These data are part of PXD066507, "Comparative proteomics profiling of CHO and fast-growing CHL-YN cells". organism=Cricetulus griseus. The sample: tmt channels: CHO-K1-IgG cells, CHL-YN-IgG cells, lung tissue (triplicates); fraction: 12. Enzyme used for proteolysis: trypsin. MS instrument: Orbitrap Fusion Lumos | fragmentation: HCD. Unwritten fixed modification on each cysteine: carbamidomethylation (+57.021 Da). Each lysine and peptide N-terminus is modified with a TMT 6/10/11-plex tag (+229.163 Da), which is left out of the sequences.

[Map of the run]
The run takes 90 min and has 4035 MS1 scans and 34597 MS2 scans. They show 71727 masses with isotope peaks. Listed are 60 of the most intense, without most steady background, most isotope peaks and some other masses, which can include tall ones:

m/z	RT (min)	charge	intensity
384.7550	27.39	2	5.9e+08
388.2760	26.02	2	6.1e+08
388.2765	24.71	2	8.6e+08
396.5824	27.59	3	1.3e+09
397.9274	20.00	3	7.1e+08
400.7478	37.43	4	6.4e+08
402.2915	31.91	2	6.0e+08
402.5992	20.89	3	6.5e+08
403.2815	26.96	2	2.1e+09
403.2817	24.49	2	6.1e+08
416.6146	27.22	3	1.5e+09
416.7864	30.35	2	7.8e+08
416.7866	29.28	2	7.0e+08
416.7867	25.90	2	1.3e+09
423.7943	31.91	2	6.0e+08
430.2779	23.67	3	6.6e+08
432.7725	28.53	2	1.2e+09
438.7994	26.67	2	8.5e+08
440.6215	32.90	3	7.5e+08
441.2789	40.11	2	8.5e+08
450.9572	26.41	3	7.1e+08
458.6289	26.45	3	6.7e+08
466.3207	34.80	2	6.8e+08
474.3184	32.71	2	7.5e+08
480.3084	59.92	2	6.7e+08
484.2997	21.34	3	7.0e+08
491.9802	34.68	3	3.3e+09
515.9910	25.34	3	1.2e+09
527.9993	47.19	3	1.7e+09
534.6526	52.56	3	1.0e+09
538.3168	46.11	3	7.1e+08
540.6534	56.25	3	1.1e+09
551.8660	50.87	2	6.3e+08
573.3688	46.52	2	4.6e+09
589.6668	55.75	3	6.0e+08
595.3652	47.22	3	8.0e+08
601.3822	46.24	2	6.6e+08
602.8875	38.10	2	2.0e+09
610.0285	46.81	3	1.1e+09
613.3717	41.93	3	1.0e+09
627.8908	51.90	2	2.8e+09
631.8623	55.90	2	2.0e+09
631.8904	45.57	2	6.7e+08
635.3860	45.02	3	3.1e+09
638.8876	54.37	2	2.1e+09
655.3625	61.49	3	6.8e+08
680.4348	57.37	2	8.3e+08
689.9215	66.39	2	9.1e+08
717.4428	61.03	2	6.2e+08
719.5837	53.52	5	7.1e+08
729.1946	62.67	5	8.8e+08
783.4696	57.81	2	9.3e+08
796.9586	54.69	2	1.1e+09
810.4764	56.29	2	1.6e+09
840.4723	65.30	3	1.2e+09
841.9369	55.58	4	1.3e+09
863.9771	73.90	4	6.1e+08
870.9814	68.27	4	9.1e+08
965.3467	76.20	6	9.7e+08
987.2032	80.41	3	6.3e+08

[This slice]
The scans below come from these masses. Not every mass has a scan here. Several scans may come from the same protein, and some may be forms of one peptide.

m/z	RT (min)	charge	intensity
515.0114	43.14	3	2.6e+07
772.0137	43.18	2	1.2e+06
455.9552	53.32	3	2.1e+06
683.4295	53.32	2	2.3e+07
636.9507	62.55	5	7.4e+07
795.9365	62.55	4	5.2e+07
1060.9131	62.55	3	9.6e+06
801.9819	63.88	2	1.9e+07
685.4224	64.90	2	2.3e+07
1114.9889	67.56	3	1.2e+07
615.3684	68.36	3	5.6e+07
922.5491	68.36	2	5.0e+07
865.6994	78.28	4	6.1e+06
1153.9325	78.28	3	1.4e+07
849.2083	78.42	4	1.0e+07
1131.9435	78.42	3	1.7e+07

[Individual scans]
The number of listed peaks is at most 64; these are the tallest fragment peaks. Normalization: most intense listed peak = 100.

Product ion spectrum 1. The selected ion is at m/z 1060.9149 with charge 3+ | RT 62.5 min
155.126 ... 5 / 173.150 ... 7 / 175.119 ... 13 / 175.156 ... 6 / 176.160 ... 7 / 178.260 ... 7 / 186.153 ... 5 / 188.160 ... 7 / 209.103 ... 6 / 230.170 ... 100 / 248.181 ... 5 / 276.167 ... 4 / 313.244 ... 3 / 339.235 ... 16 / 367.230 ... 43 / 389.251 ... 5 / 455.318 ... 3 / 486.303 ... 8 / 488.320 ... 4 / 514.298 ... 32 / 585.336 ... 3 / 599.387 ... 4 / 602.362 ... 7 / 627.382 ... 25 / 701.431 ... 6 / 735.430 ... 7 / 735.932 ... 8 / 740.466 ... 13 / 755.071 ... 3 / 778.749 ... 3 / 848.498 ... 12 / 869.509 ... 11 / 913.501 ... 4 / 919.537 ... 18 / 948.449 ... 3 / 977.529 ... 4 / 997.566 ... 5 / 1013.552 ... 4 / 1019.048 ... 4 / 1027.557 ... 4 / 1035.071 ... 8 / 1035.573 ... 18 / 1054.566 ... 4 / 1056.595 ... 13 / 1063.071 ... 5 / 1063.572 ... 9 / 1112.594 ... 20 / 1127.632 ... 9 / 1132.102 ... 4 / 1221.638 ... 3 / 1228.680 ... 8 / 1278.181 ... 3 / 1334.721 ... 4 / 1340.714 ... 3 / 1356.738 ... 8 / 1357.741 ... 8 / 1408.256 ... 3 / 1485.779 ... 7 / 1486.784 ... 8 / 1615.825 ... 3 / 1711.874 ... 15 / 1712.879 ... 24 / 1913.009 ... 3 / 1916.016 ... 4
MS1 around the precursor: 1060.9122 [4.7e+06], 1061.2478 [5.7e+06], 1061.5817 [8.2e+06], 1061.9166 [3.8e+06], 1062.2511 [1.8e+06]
What each peak is: 175.119 = y1 +R, 276.167 = y2 +T, 389.251 = y3 +L, 488.320 = y4 +V, 602.362 = y5 +N, 701.431 = y6 +V, 848.498 = y7 +F, 919.537 = y8 +A, 1056.595 = y9 +H, 1127.632 = y10 +A, 1228.680 = y11 +T, 1356.738 = y12 +Q, 1485.779 = y13 +E, 1711.874 = y15 +PE, 1035.071 = y16(2+) +K, 367.230 = b1 +H, 514.298 = b2 +F, 627.382 = b3 +L, 740.466 = b4 +L, 869.509 = b5 +E, 997.566 = b6 +Q, 1112.594 = b7 +D, 735.430 = b8(2+) +K, 1027.557 = b13(2+), 1063.071 = b14(2+) +A, 585.336 = y5-NH3, 1019.048 = b13-NH3(2+), 1054.566 = b14-NH3(2+), 339.235 = a1, 486.303 = a2, 599.387 = a3, 209.103 = AH internal, 455.318 = KP internal, 230.170 = cleaved tag, 735.932 = b8(2+) 13C, 1035.573 = y16(2+) 13C, 1063.572 = b14(2+) 13C, 1357.741 = y12 13C, 1486.784 = y13 13C, 1712.879 = y15 13C
Candidate sequences:
1. HFLLEQDKPEEQTAHAFVNVLTR (confidence 99%)
Source protein: Fatty acid synthase (Fasn, G3GXD7)

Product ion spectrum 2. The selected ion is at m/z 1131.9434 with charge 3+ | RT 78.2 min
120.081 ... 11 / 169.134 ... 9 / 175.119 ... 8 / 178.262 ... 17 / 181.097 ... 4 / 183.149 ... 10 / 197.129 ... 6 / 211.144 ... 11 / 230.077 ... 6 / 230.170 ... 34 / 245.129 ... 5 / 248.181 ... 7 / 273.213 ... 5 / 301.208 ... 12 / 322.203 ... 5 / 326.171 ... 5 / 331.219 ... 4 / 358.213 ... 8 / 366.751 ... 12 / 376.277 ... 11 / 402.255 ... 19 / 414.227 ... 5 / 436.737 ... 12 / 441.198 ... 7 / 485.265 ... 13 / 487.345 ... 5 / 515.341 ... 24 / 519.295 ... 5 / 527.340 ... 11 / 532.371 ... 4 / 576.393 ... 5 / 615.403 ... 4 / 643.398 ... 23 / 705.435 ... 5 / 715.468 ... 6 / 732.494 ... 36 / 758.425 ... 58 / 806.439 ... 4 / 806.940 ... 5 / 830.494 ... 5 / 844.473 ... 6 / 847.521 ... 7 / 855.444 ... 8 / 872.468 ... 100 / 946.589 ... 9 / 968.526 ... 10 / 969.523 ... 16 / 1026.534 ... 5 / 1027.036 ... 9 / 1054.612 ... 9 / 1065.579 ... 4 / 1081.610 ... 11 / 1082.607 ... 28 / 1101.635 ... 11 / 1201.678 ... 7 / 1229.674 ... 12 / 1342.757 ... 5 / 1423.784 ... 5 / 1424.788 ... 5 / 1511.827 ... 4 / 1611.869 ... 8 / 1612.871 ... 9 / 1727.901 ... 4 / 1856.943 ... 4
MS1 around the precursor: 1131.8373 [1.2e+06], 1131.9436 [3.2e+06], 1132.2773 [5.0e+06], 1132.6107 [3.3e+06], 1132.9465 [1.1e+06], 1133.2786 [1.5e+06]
What each peak is: 175.119 = y1 +R, 732.494 = y4 +SLK, 366.751 = y4(2+), 847.521 = y5 +D, 946.589 = y6 +V, 1423.784 = y9 +YQW, 1611.869 = y11 +TS, 806.439 = y11(2+), 1026.534 = y15(2+), 301.208 = b1 +A, 402.255 = b2 +T, 515.341 = b3 +L, 643.398 = b4 +Q, 758.425 = b5 +D, 872.468 = b6 +N, 969.523 = b7 +P, 1082.607 = b8 +L, 1229.674 = b9 +F, 1342.757 = b10 +L, 715.468 = y4-NH3, 830.494 = y5-NH3, 855.444 = b6-NH3, 1065.579 = b8-NH3, 273.213 = a1, 487.345 = a3, 615.403 = a4, 844.473 = a6, 1054.612 = a8, 1201.678 = a9, 169.134 = PV-CO internal, 183.149 = PL-CO internal, 197.129 = PV internal, 211.144 = PL internal, 230.077 = DN internal, 326.171 = PVE internal, 358.213 = PLF internal, 441.198 = PVED internal, 120.081 = immonium F, 230.170 = cleaved tag, 806.940 = y11(2+) 13C, 1027.036 = y15(2+) 13C, 1424.788 = y9 13C, 1612.871 = y11 13C
Candidate sequences:
1. ATLQDNPLFLPVEDTSYQWVDSLKR (confidence 99%)
Source protein: Fatty acid synthase (Fasn, G3GXD7)

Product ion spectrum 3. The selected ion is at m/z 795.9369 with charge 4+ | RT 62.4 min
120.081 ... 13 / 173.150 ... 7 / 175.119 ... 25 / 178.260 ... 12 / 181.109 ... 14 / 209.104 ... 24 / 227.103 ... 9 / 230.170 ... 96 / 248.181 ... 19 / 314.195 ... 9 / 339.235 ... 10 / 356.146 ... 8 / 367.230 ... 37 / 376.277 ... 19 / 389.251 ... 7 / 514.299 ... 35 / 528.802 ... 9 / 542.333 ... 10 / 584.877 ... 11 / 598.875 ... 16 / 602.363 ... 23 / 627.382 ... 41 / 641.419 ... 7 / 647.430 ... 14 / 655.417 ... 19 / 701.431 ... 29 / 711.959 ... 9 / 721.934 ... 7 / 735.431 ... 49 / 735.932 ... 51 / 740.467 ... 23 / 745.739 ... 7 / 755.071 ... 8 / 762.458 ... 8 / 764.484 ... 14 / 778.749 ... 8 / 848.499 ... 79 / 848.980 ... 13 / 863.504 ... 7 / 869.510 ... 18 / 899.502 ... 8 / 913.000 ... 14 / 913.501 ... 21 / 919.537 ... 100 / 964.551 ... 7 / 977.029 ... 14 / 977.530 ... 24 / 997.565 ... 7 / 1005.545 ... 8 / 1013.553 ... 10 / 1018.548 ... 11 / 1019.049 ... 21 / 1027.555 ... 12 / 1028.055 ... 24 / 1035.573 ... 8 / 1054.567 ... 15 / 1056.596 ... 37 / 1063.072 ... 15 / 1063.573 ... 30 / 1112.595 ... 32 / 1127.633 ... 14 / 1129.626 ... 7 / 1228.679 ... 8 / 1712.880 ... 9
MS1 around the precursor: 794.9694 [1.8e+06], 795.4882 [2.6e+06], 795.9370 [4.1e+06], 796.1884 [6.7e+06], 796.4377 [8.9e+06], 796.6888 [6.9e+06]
Same neutral mass as scan 1, at another charge and at about the same time. Recurring here: that scan's y3, y5, y6, y7, y8, y9, y10 and y11.
What each peak is: 175.119 = y1 +R, 389.251 = y3 +LT, 602.363 = y5 +NV, 701.431 = y6 +V, 848.499 = y7 +F, 919.537 = y8 +A, 1056.596 = y9 +H, 528.802 = y9(2+), 1127.633 = y10 +A, 1228.679 = y11 +T, 367.230 = b1 +H, 514.299 = b2 +F, 627.382 = b3 +L, 314.195 = b3(2+), 740.467 = b4 +L, 869.510 = b5 +E, 997.565 = b6 +Q, 1112.595 = b7 +D, 735.431 = b8(2+) +K, 913.000 = b11(2+) +PEE, 977.029 = b12(2+) +Q, 1027.555 = b13(2+) +T, 1063.072 = b14(2+) +A, 1018.548 = b13-H2O(2+), 1019.049 = b13-NH3(2+), 1054.567 = b14-NH3(2+), 339.235 = a1, 181.109 = AH-CO internal, 209.104 = AH internal, 227.103 = PE internal, 356.146 = PEE internal, 120.081 = immonium F, 230.170 = cleaved tag, 735.932 = b8(2+) 13C, 913.501 = b11(2+) 13C, 977.530 = b12(2+) 13C, 1028.055 = b13(2+) 13C, 1063.573 = b14(2+) 13C
Candidate sequences:
1. HFLLEQDKPEEQTAHAFVNVLTR (confidence 99%)
Source protein: Fatty acid synthase (Fasn, G3GXD7)

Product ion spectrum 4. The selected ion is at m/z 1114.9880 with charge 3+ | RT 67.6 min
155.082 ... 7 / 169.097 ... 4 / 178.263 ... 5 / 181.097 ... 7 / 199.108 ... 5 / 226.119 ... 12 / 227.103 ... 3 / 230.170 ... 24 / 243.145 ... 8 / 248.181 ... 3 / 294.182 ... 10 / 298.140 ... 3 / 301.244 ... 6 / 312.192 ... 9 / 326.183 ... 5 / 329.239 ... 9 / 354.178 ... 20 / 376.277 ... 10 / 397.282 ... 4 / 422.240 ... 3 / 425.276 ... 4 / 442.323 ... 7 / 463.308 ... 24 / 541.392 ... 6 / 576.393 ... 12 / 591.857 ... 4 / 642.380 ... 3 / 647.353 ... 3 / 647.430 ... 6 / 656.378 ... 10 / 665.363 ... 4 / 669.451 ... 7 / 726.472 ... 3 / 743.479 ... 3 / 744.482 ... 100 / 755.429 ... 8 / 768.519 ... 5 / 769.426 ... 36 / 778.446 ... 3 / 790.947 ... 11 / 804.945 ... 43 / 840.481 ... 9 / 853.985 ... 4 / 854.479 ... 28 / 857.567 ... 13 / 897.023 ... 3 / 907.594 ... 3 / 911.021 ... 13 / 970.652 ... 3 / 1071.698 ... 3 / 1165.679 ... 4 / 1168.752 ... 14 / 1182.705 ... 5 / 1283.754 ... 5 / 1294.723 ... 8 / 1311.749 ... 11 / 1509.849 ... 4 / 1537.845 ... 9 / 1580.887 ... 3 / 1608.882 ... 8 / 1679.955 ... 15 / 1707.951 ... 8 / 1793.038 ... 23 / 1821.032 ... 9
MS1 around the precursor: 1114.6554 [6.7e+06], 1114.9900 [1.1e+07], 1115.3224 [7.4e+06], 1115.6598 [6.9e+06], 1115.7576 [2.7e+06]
What each peak is: 376.277 = y1 +K, 463.308 = y2 +S, 576.393 = y3 +I, 647.430 = y4 +A, 744.482 = y5 +P, 857.567 = y6 +I, 970.652 = y7 +L, 1071.698 = y8 +T, 1168.752 = y9 +P, 329.239 = b1 +V, 442.323 = b2 +L, 541.392 = b3 +V, 669.451 = b4 +Q, 768.519 = b5 +V, 1182.705 = b8 +REE, 591.857 = b8(2+), 1311.749 = b9 +E, 656.378 = b9(2+), 1537.845 = b11 +PE, 769.426 = b11(2+), 1608.882 = b12 +A, 804.945 = b12(2+), 1707.951 = b13 +V, 854.479 = b13(2+), 1821.032 = b14 +L, 911.021 = b14(2+), 726.472 = y5-H2O, 907.594 = b6-NH3, 1165.679 = b8-NH3, 1294.723 = b9-NH3, 301.244 = a1, 1283.754 = a9, 1509.849 = a11, 1580.887 = a12, 1679.955 = a13, 1793.038 = a14, 155.082 = PG internal, 169.097 = PA internal, 181.097 = PT-H2O internal, 199.108 = PT internal, 226.119 = QP internal, 227.103 = EP internal, 294.182 = PTL-H2O internal, 298.140 = PEA internal, 312.192 = PTL internal, 354.178 = PGAQ internal, 425.276 = PTLI internal, 230.170 = cleaved tag
Candidate sequences:
1. VLVQVREEEPEAVLPGAQPTLIPAISK isolated at M+1 (confidence 99%)
Source protein: Fatty acid synthase (Fasn, G3GXD7)

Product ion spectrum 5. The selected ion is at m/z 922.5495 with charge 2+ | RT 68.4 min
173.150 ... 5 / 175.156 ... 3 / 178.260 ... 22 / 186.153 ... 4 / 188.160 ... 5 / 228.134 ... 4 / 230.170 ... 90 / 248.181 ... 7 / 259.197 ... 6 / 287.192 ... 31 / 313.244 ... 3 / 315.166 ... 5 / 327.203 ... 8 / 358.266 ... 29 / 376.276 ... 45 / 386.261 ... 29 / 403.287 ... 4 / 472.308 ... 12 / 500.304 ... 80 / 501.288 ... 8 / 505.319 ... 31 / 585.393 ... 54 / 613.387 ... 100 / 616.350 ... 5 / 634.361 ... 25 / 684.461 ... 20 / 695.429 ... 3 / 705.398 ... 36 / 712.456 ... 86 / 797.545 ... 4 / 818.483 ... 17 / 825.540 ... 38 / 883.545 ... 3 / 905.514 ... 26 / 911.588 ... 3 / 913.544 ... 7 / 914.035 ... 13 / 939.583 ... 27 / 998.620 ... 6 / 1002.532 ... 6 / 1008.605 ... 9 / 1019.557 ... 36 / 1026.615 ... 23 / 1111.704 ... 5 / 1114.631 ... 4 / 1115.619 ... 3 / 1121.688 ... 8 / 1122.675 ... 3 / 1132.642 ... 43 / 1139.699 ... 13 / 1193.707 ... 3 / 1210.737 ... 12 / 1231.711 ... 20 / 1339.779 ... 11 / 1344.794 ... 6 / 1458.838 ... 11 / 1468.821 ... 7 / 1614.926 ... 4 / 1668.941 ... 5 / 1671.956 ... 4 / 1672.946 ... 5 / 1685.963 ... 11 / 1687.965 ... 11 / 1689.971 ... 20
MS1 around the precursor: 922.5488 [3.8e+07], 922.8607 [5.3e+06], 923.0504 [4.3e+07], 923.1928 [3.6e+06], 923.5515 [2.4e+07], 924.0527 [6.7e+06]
What each peak is: 376.276 = y1 +K, 505.319 = y2 +E, 634.361 = y3 +E, 705.398 = y4 +A, 818.483 = y5 +L, 905.514 = y6 +S, 1019.557 = y7 +N, 1132.642 = y8 +L, 1231.711 = y9 +V, 1344.794 = y10 +L, 1458.838 = y11 +N, 287.192 = b1 +G, 386.261 = b2 +V, 500.304 = b3 +N, 613.387 = b4 +L, 712.456 = b5 +V, 825.540 = b6 +L, 939.583 = b7 +N, 1026.615 = b8 +S, 1139.699 = b9 +L, 1210.737 = b10 +A, 1339.779 = b11 +E, 1468.821 = b12 +E, 616.350 = y3-H2O, 1002.532 = y7-NH3, 1114.631 = y8-H2O, 1115.619 = y8-NH3, 695.429 = b5-NH3, 1008.605 = b8-H2O, 1121.688 = b9-H2O, 1122.675 = b9-NH3, 1193.707 = b10-NH3, 259.197 = a1, 358.266 = a2, 472.308 = a3, 585.393 = a4, 684.461 = a5, 797.545 = a6, 911.588 = a7, 998.620 = a8, 1111.704 = a9, 913.544 = precursor-H2O(2+), 914.035 = precursor-NH3(2+), 228.134 = NL internal, 315.166 = LNS internal, 327.203 = VNL internal, 230.170 = cleaved tag
Candidate sequences:
1. GVNLVLNSLAEEK (confidence 99%)
Source protein: Fatty acid synthase (Fasn, G3GXD7)

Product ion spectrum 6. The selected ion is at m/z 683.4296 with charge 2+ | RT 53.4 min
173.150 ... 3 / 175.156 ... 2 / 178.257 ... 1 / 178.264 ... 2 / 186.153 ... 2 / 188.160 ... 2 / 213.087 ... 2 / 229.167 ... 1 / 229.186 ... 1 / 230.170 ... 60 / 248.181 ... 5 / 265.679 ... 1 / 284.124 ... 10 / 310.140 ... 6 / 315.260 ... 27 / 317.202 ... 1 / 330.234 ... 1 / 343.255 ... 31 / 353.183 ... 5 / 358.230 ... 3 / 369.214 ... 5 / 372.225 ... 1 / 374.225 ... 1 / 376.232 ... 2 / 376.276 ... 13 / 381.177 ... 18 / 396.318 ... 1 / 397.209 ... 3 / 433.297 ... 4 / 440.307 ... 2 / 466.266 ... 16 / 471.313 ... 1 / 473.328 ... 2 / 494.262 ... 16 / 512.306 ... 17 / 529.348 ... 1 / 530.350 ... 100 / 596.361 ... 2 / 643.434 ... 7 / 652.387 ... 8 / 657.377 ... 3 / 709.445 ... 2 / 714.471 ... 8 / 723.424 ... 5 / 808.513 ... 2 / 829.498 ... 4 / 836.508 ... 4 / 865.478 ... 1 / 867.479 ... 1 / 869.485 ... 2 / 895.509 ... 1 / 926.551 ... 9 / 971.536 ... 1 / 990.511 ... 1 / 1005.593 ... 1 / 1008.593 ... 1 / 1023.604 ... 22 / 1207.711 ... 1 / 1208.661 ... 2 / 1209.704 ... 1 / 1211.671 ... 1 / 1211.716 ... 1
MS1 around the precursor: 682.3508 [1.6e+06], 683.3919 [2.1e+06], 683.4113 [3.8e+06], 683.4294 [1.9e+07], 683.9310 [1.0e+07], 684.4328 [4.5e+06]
What each peak is: 376.276 = y1 +K, 433.297 = y2 +G, 530.350 = y3 +P, 643.434 = y4 +I, 714.471 = y5 +A, 829.498 = y6 +D, 926.551 = y7 +P, 1023.604 = y8 +P, 512.306 = y8(2+), 343.255 = b1 +L, 440.307 = b2 +P, 652.387 = b4 +PD, 723.424 = b5 +A, 836.508 = b6 +I, 1005.593 = y8-H2O, 315.260 = a1, 808.513 = a6, 213.087 = PD internal, 284.124 = PDA internal, 310.140 = PPD internal, 381.177 = PPDA internal, 397.209 = PDAI internal, 494.262 = PPDAI internal, 230.170 = cleaved tag
Candidate sequences:
1. LPPDAIPGK (confidence 99%)
Source protein: Fatty acid synthase (Fasn, G3GXD7)

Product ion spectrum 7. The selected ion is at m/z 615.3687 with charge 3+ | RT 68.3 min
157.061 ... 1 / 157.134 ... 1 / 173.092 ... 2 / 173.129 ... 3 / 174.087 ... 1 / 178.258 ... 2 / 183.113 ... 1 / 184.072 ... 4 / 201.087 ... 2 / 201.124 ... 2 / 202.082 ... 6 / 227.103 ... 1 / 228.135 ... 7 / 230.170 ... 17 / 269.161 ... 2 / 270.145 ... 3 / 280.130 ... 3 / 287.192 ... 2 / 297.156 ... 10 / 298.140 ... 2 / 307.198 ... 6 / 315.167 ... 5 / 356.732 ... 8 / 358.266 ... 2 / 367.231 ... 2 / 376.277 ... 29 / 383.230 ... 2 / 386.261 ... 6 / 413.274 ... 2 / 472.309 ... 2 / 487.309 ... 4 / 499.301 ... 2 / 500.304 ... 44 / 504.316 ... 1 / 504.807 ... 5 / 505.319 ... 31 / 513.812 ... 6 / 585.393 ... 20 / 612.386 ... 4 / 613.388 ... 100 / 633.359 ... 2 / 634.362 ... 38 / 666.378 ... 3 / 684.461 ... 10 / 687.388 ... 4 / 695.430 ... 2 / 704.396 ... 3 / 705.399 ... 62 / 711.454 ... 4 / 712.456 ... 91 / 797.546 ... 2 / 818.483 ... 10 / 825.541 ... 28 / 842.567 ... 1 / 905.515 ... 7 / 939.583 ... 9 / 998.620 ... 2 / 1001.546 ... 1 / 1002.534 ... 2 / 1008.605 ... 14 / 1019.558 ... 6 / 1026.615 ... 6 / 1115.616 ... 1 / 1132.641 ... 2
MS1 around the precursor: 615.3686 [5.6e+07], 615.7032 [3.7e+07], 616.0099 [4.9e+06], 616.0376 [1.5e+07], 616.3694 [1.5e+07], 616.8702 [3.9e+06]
The same neutral mass as scan 5, in a different charge state and at about the same time. The peaks in common include that scan's y1, y2, y3, y4, y5, y6, y7 and y8.
What each peak is: 376.277 = y1 +K, 505.319 = y2 +E, 634.362 = y3 +E, 705.399 = y4 +A, 818.483 = y5 +L, 905.515 = y6 +S, 1019.558 = y7 +N, 1132.641 = y8 +L, 287.192 = b1 +G, 386.261 = b2 +V, 500.304 = b3 +N, 613.388 = b4 +L, 712.456 = b5 +V, 825.541 = b6 +L, 939.583 = b7 +N, 1026.615 = b8 +S, 487.309 = y2-H2O, 687.388 = y4-H2O, 1001.546 = y7-H2O, 1002.534 = y7-NH3, 1115.616 = y8-NH3, 695.430 = b5-NH3, 1008.605 = b8-H2O, 358.266 = a2, 472.309 = a3, 585.393 = a4, 684.461 = a5, 797.546 = a6, 998.620 = a8, 173.092 = AE-CO internal, 173.129 = SL-CO internal, 174.087 = NS-CO internal, 183.113 = SL-H2O internal, 184.072 = NS-H2O internal, 201.087 = AE internal, 201.124 = SL internal, 202.082 = NS internal, 228.135 = NL internal, 297.156 = LNS-H2O internal, 315.167 = LNS internal, 230.170 = cleaved tag
Candidate sequences:
1. GVNLVLNSLAEEK (confidence 99%)
Source protein: Fatty acid synthase (Fasn, G3GXD7)

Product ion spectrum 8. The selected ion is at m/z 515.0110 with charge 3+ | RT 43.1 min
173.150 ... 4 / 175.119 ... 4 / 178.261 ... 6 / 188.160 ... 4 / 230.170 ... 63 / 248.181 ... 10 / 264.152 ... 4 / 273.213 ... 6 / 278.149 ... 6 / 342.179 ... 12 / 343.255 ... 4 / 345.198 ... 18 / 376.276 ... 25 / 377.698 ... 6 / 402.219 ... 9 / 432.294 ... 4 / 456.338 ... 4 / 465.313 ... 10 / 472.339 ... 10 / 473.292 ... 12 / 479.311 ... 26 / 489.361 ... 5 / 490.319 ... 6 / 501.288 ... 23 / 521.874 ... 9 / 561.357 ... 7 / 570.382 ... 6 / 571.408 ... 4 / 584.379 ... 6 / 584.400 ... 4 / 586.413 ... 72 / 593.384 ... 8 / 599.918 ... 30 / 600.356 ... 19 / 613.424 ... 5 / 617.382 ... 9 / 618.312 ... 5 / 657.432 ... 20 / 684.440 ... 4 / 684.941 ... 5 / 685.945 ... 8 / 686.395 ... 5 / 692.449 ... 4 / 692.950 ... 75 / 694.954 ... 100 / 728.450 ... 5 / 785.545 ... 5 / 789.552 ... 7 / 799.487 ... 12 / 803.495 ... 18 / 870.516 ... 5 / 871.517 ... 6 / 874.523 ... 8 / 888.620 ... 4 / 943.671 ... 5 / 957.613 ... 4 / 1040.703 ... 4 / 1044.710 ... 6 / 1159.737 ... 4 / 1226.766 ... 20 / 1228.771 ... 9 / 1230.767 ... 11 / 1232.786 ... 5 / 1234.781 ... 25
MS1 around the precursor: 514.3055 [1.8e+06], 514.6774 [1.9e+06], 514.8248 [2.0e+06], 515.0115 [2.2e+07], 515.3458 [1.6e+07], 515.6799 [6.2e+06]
What each peak is: 376.276 = y1 +K, 489.361 = y2 +L, 586.413 = y3 +P, 943.671 = y4 +K, 472.339 = y4(2+), 521.874 = y5(2+) +V, 571.408 = y6(2+) +V, 599.918 = y7(2+) +G, 345.198 = b1 +D, 402.219 = b2 +G, 501.288 = b3 +V, 600.356 = b4 +V, 957.613 = b5 +K, 479.311 = b5(2+), 584.379 = b7(2+) +PL, 473.292 = a3, 613.424 = GVVK internal, 230.170 = cleaved tag
Candidate sequences:
1. DGVVKPLK (confidence 99%)
Source protein: Fatty acid synthase (Fasn, G3GXD7)

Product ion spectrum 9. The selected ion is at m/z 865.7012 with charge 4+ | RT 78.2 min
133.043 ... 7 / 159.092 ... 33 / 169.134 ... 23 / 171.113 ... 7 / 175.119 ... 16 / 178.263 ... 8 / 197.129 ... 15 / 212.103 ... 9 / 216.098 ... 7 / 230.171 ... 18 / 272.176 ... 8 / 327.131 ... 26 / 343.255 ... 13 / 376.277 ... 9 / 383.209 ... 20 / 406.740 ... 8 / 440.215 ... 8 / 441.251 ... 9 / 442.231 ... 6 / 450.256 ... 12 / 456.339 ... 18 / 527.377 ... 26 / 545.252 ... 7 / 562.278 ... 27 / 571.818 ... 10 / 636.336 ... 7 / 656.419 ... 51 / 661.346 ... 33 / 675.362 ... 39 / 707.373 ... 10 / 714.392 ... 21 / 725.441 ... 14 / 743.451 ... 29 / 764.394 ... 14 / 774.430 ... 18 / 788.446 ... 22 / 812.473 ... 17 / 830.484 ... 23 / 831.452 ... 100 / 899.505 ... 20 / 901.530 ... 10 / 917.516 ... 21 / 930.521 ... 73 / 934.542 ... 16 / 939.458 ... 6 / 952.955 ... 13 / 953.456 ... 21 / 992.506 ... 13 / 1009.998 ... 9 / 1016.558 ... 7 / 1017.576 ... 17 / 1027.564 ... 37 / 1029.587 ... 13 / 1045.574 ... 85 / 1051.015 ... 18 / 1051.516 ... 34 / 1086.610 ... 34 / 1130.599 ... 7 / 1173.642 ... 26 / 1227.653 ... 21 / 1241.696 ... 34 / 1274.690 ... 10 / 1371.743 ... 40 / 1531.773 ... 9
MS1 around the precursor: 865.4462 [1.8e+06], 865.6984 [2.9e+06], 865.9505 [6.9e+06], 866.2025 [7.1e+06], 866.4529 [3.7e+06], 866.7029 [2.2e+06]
What each peak is: 175.119 = y1 +R, 562.278 = y4 +NCL, 661.346 = y5 +V, 774.430 = y6 +L, 831.452 = y7 +G, 930.521 = y8 +V, 1029.587 = y9 +V, 1086.610 = y10 +G, 1173.642 = y11 +S, 1274.690 = y12 +T, 1371.743 = y13 +P, 1531.773 = y14 +C, 343.255 = b1 +I, 456.339 = b2 +L, 527.377 = b3 +A, 656.419 = b4 +E, 743.451 = b5 +S, 830.484 = b6 +S, 917.516 = b7 +S, 1045.574 = b8 +Q, 1241.696 = b10 +PV, 545.252 = y4-NH3, 725.441 = b5-H2O, 812.473 = b6-H2O, 899.505 = b7-H2O, 1027.564 = b8-H2O, 1017.576 = a8, 169.134 = PV-CO internal, 171.113 = GL internal, 197.129 = PV internal, 216.098 = SQ internal, 383.209 = PVW internal, 442.231 = PTSGV internal, 133.043 = immonium C(cam), 159.092 = immonium W, 230.171 = cleaved tag
Candidate sequences:
1. ILAESSSQPVWLTATDCPTSGVVGLVNCLR (confidence 99%)
Source protein: Fatty acid synthase (Fasn, G3GXD7)

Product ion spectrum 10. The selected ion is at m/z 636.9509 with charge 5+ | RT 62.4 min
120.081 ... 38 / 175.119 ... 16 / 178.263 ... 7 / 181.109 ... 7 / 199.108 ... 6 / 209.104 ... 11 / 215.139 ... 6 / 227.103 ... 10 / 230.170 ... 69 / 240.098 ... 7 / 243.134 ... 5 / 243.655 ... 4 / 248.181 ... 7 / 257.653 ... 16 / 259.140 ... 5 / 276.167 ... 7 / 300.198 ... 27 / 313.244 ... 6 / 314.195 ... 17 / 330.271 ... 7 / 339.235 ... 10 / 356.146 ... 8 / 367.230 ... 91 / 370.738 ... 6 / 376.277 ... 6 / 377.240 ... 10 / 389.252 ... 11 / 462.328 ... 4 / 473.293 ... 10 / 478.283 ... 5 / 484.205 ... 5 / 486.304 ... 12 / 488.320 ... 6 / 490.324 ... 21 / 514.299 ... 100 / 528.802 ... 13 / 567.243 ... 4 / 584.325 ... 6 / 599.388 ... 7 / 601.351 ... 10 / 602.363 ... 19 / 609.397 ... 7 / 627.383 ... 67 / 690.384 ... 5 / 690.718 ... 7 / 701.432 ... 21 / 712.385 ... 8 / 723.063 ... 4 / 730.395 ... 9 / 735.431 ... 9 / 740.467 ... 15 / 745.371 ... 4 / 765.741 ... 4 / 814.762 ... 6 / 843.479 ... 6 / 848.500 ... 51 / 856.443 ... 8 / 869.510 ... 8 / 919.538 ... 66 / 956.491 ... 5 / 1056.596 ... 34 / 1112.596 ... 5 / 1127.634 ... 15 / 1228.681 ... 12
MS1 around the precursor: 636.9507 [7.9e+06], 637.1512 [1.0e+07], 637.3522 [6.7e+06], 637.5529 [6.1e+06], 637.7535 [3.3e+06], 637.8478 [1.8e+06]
Same neutral mass as scan 3, at another charge and at about the same time. The peaks in common include that scan's y5, y6, y7, y8, y9, y9(2+), y10 and y11.
What each peak is: 175.119 = y1 +R, 276.167 = y2 +T, 389.252 = y3 +L, 488.320 = y4 +V, 602.363 = y5 +N, 701.432 = y6 +V, 848.500 = y7 +F, 919.538 = y8 +A, 1056.596 = y9 +H, 528.802 = y9(2+), 1127.634 = y10 +A, 1228.681 = y11 +T, 856.443 = y15(2+), 690.384 = y16(3+) +K, 367.230 = b1 +H, 514.299 = b2 +F, 257.653 = b2(2+), 627.383 = b3 +L, 314.195 = b3(2+), 740.467 = b4 +L, 370.738 = b4(2+), 869.510 = b5 +E, 1112.596 = b7 +QD, 735.431 = b8(2+) +K, 259.140 = y2-NH3, 339.235 = a1, 486.304 = a2, 599.388 = a3, 181.109 = AH-CO internal, 199.108 = PE-CO internal, 209.104 = AH internal, 215.139 = LT internal, 227.103 = PE internal, 243.134 = LE internal, 356.146 = PEE internal, 473.293 = DK internal, 484.205 = PEEQ internal, 601.351 = QDK internal, 730.395 = EQDK internal, 120.081 = immonium F, 230.170 = cleaved tag, 690.718 = y16(3+) 13C
Candidate sequences:
1. HFLLEQDKPEEQTAHAFVNVLTR (confidence 99%)
Source protein: Fatty acid synthase (Fasn, G3GXD7)

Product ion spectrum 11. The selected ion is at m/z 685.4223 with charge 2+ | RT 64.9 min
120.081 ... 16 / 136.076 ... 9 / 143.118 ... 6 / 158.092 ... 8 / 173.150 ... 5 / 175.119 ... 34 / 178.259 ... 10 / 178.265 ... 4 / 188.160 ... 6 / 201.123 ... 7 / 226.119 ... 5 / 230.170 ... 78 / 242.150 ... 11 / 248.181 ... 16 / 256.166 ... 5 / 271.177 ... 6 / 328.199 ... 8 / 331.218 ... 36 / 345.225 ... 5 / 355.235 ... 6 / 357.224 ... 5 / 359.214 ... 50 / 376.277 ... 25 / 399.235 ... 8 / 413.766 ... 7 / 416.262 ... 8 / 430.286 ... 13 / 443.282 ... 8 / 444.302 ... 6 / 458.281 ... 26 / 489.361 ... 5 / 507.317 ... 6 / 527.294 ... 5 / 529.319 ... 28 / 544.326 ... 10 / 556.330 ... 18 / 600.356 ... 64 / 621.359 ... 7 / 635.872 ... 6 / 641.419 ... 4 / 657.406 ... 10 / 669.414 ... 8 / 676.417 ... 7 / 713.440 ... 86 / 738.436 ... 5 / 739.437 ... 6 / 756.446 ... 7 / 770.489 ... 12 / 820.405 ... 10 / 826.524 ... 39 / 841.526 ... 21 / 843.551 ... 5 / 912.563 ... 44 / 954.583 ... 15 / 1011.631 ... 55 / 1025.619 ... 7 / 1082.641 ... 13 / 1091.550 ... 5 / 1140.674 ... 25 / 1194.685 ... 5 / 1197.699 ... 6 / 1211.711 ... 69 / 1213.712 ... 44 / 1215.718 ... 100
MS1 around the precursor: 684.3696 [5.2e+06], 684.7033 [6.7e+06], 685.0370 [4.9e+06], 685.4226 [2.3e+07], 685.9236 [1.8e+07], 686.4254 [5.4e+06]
What each peak is: 175.119 = y1 +R, 345.225 = y3 +GI, 416.262 = y4 +A, 544.326 = y5 +Q, 657.406 = y6 +L, 770.489 = y7 +L, 841.526 = y8 +A, 912.563 = y9 +A, 1011.631 = y10 +V, 359.214 = b1 +E, 458.281 = b2 +V, 529.319 = b3 +A, 600.356 = b4 +A, 713.440 = b5 +L, 826.524 = b6 +L, 954.583 = b7 +Q, 1025.619 = b8 +A, 1082.641 = b9 +G, 158.092 = y1-NH3, 271.177 = y2-NH3, 328.199 = y3-NH3, 399.235 = y4-NH3, 527.294 = y5-NH3, 331.218 = a1, 430.286 = a2, 676.417 = precursor-H2O(2+), 242.150 = LQ internal, 256.166 = AAL internal, 355.235 = LLQ internal, 230.170 = cleaved tag
Candidate sequences:
1. EVAALLQAGIR (confidence 99%)
Source protein: Fatty acid synthase (Fasn, G3GXD7)

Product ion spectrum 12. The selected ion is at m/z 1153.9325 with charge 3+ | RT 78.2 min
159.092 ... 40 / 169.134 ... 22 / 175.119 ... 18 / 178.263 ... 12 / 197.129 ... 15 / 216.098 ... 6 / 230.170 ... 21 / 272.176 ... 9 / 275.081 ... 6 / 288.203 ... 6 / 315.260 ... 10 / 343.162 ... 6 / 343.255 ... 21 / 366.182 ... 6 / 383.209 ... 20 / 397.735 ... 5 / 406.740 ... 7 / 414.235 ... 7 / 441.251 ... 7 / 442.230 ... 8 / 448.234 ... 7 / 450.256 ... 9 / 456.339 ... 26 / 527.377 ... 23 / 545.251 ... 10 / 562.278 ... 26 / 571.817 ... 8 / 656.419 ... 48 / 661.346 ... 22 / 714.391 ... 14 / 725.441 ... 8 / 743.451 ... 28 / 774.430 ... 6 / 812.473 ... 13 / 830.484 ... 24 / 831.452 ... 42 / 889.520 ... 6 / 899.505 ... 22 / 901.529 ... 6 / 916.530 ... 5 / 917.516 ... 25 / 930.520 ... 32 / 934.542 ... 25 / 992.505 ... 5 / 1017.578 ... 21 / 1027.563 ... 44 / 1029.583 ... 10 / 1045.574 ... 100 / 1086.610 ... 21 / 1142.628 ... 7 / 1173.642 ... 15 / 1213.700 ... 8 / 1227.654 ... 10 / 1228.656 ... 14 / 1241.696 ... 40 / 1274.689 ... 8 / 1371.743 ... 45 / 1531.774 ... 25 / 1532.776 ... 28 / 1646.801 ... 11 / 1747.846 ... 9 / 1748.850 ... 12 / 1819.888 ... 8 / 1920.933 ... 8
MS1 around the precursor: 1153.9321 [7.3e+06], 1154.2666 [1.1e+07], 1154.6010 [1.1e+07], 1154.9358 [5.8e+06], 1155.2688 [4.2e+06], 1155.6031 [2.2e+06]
Same neutral mass as scan 9, at another charge and at about the same time. Shared peaks include that scan's y7, y8, y9, y10, y11, y12, y13 and y14.
What each peak is: 175.119 = y1 +R, 288.203 = y2 +L, 448.234 = y3 +C, 562.278 = y4 +N, 661.346 = y5 +V, 774.430 = y6 +L, 831.452 = y7 +G, 930.520 = y8 +V, 1029.583 = y9 +V, 1086.610 = y10 +G, 1173.642 = y11 +S, 1274.689 = y12 +T, 1371.743 = y13 +P, 1531.774 = y14 +C, 1646.801 = y15 +D, 1747.846 = y16 +T, 343.255 = b1 +I, 456.339 = b2 +L, 527.377 = b3 +A, 656.419 = b4 +E, 743.451 = b5 +S, 830.484 = b6 +S, 917.516 = b7 +S, 1045.574 = b8 +Q, 1142.628 = b9 +P, 1241.696 = b10 +V, 545.251 = y4-NH3, 725.441 = b5-H2O, 812.473 = b6-H2O, 899.505 = b7-H2O, 1027.563 = b8-H2O, 315.260 = a1, 889.520 = a7, 1017.578 = a8, 1213.700 = a10, 169.134 = PV-CO internal, 197.129 = PV internal, 216.098 = SQ internal, 275.081 = NC internal, 343.162 = PTSG internal, 383.209 = PVW internal, 442.230 = PTSGV internal, 159.092 = immonium W, 230.170 = cleaved tag, 1532.776 = y14 13C, 1748.850 = y16 13C
Candidate sequences:
1. ILAESSSQPVWLTATDCPTSGVVGLVNCLR (confidence 99%)
Source protein: Fatty acid synthase (Fasn, G3GXD7)

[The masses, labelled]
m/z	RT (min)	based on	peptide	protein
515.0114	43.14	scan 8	DGVVKPLK	Fasn
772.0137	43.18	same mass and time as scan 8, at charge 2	DGVVKPLK	Fasn
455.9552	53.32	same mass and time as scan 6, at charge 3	LPPDAIPGK	Fasn
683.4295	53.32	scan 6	LPPDAIPGK	Fasn
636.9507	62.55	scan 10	HFLLEQDKPEEQTAHAFVNVLTR	Fasn
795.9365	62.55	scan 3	HFLLEQDKPEEQTAHAFVNVLTR	Fasn
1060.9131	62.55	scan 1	HFLLEQDKPEEQTAHAFVNVLTR	Fasn
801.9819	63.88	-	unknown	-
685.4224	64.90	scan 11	EVAALLQAGIR	Fasn
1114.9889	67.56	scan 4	VLVQVREEEPEAVLPGAQPTLIPAISK isolated at M+1	Fasn
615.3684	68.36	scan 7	GVNLVLNSLAEEK	Fasn
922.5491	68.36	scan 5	GVNLVLNSLAEEK	Fasn
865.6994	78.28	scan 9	ILAESSSQPVWLTATDCPTSGVVGLVNCLR	Fasn
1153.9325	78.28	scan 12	ILAESSSQPVWLTATDCPTSGVVGLVNCLR	Fasn
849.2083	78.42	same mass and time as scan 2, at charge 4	ATLQDNPLFLPVEDTSYQWVDSLKR	Fasn
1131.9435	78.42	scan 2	ATLQDNPLFLPVEDTSYQWVDSLKR	Fasn

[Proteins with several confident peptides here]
- Scans 1, 2, 3, 4, 5, 6, 7, 8, 9, 10, 11 and 12: 8 peptides of Fatty acid synthase (Fasn, G3GXD7). These scans cover residues 1399-1453, 1508-1530, 1575-1583, 1732-1744, 1801-1819 and 1844-1870 of its 2503 residues.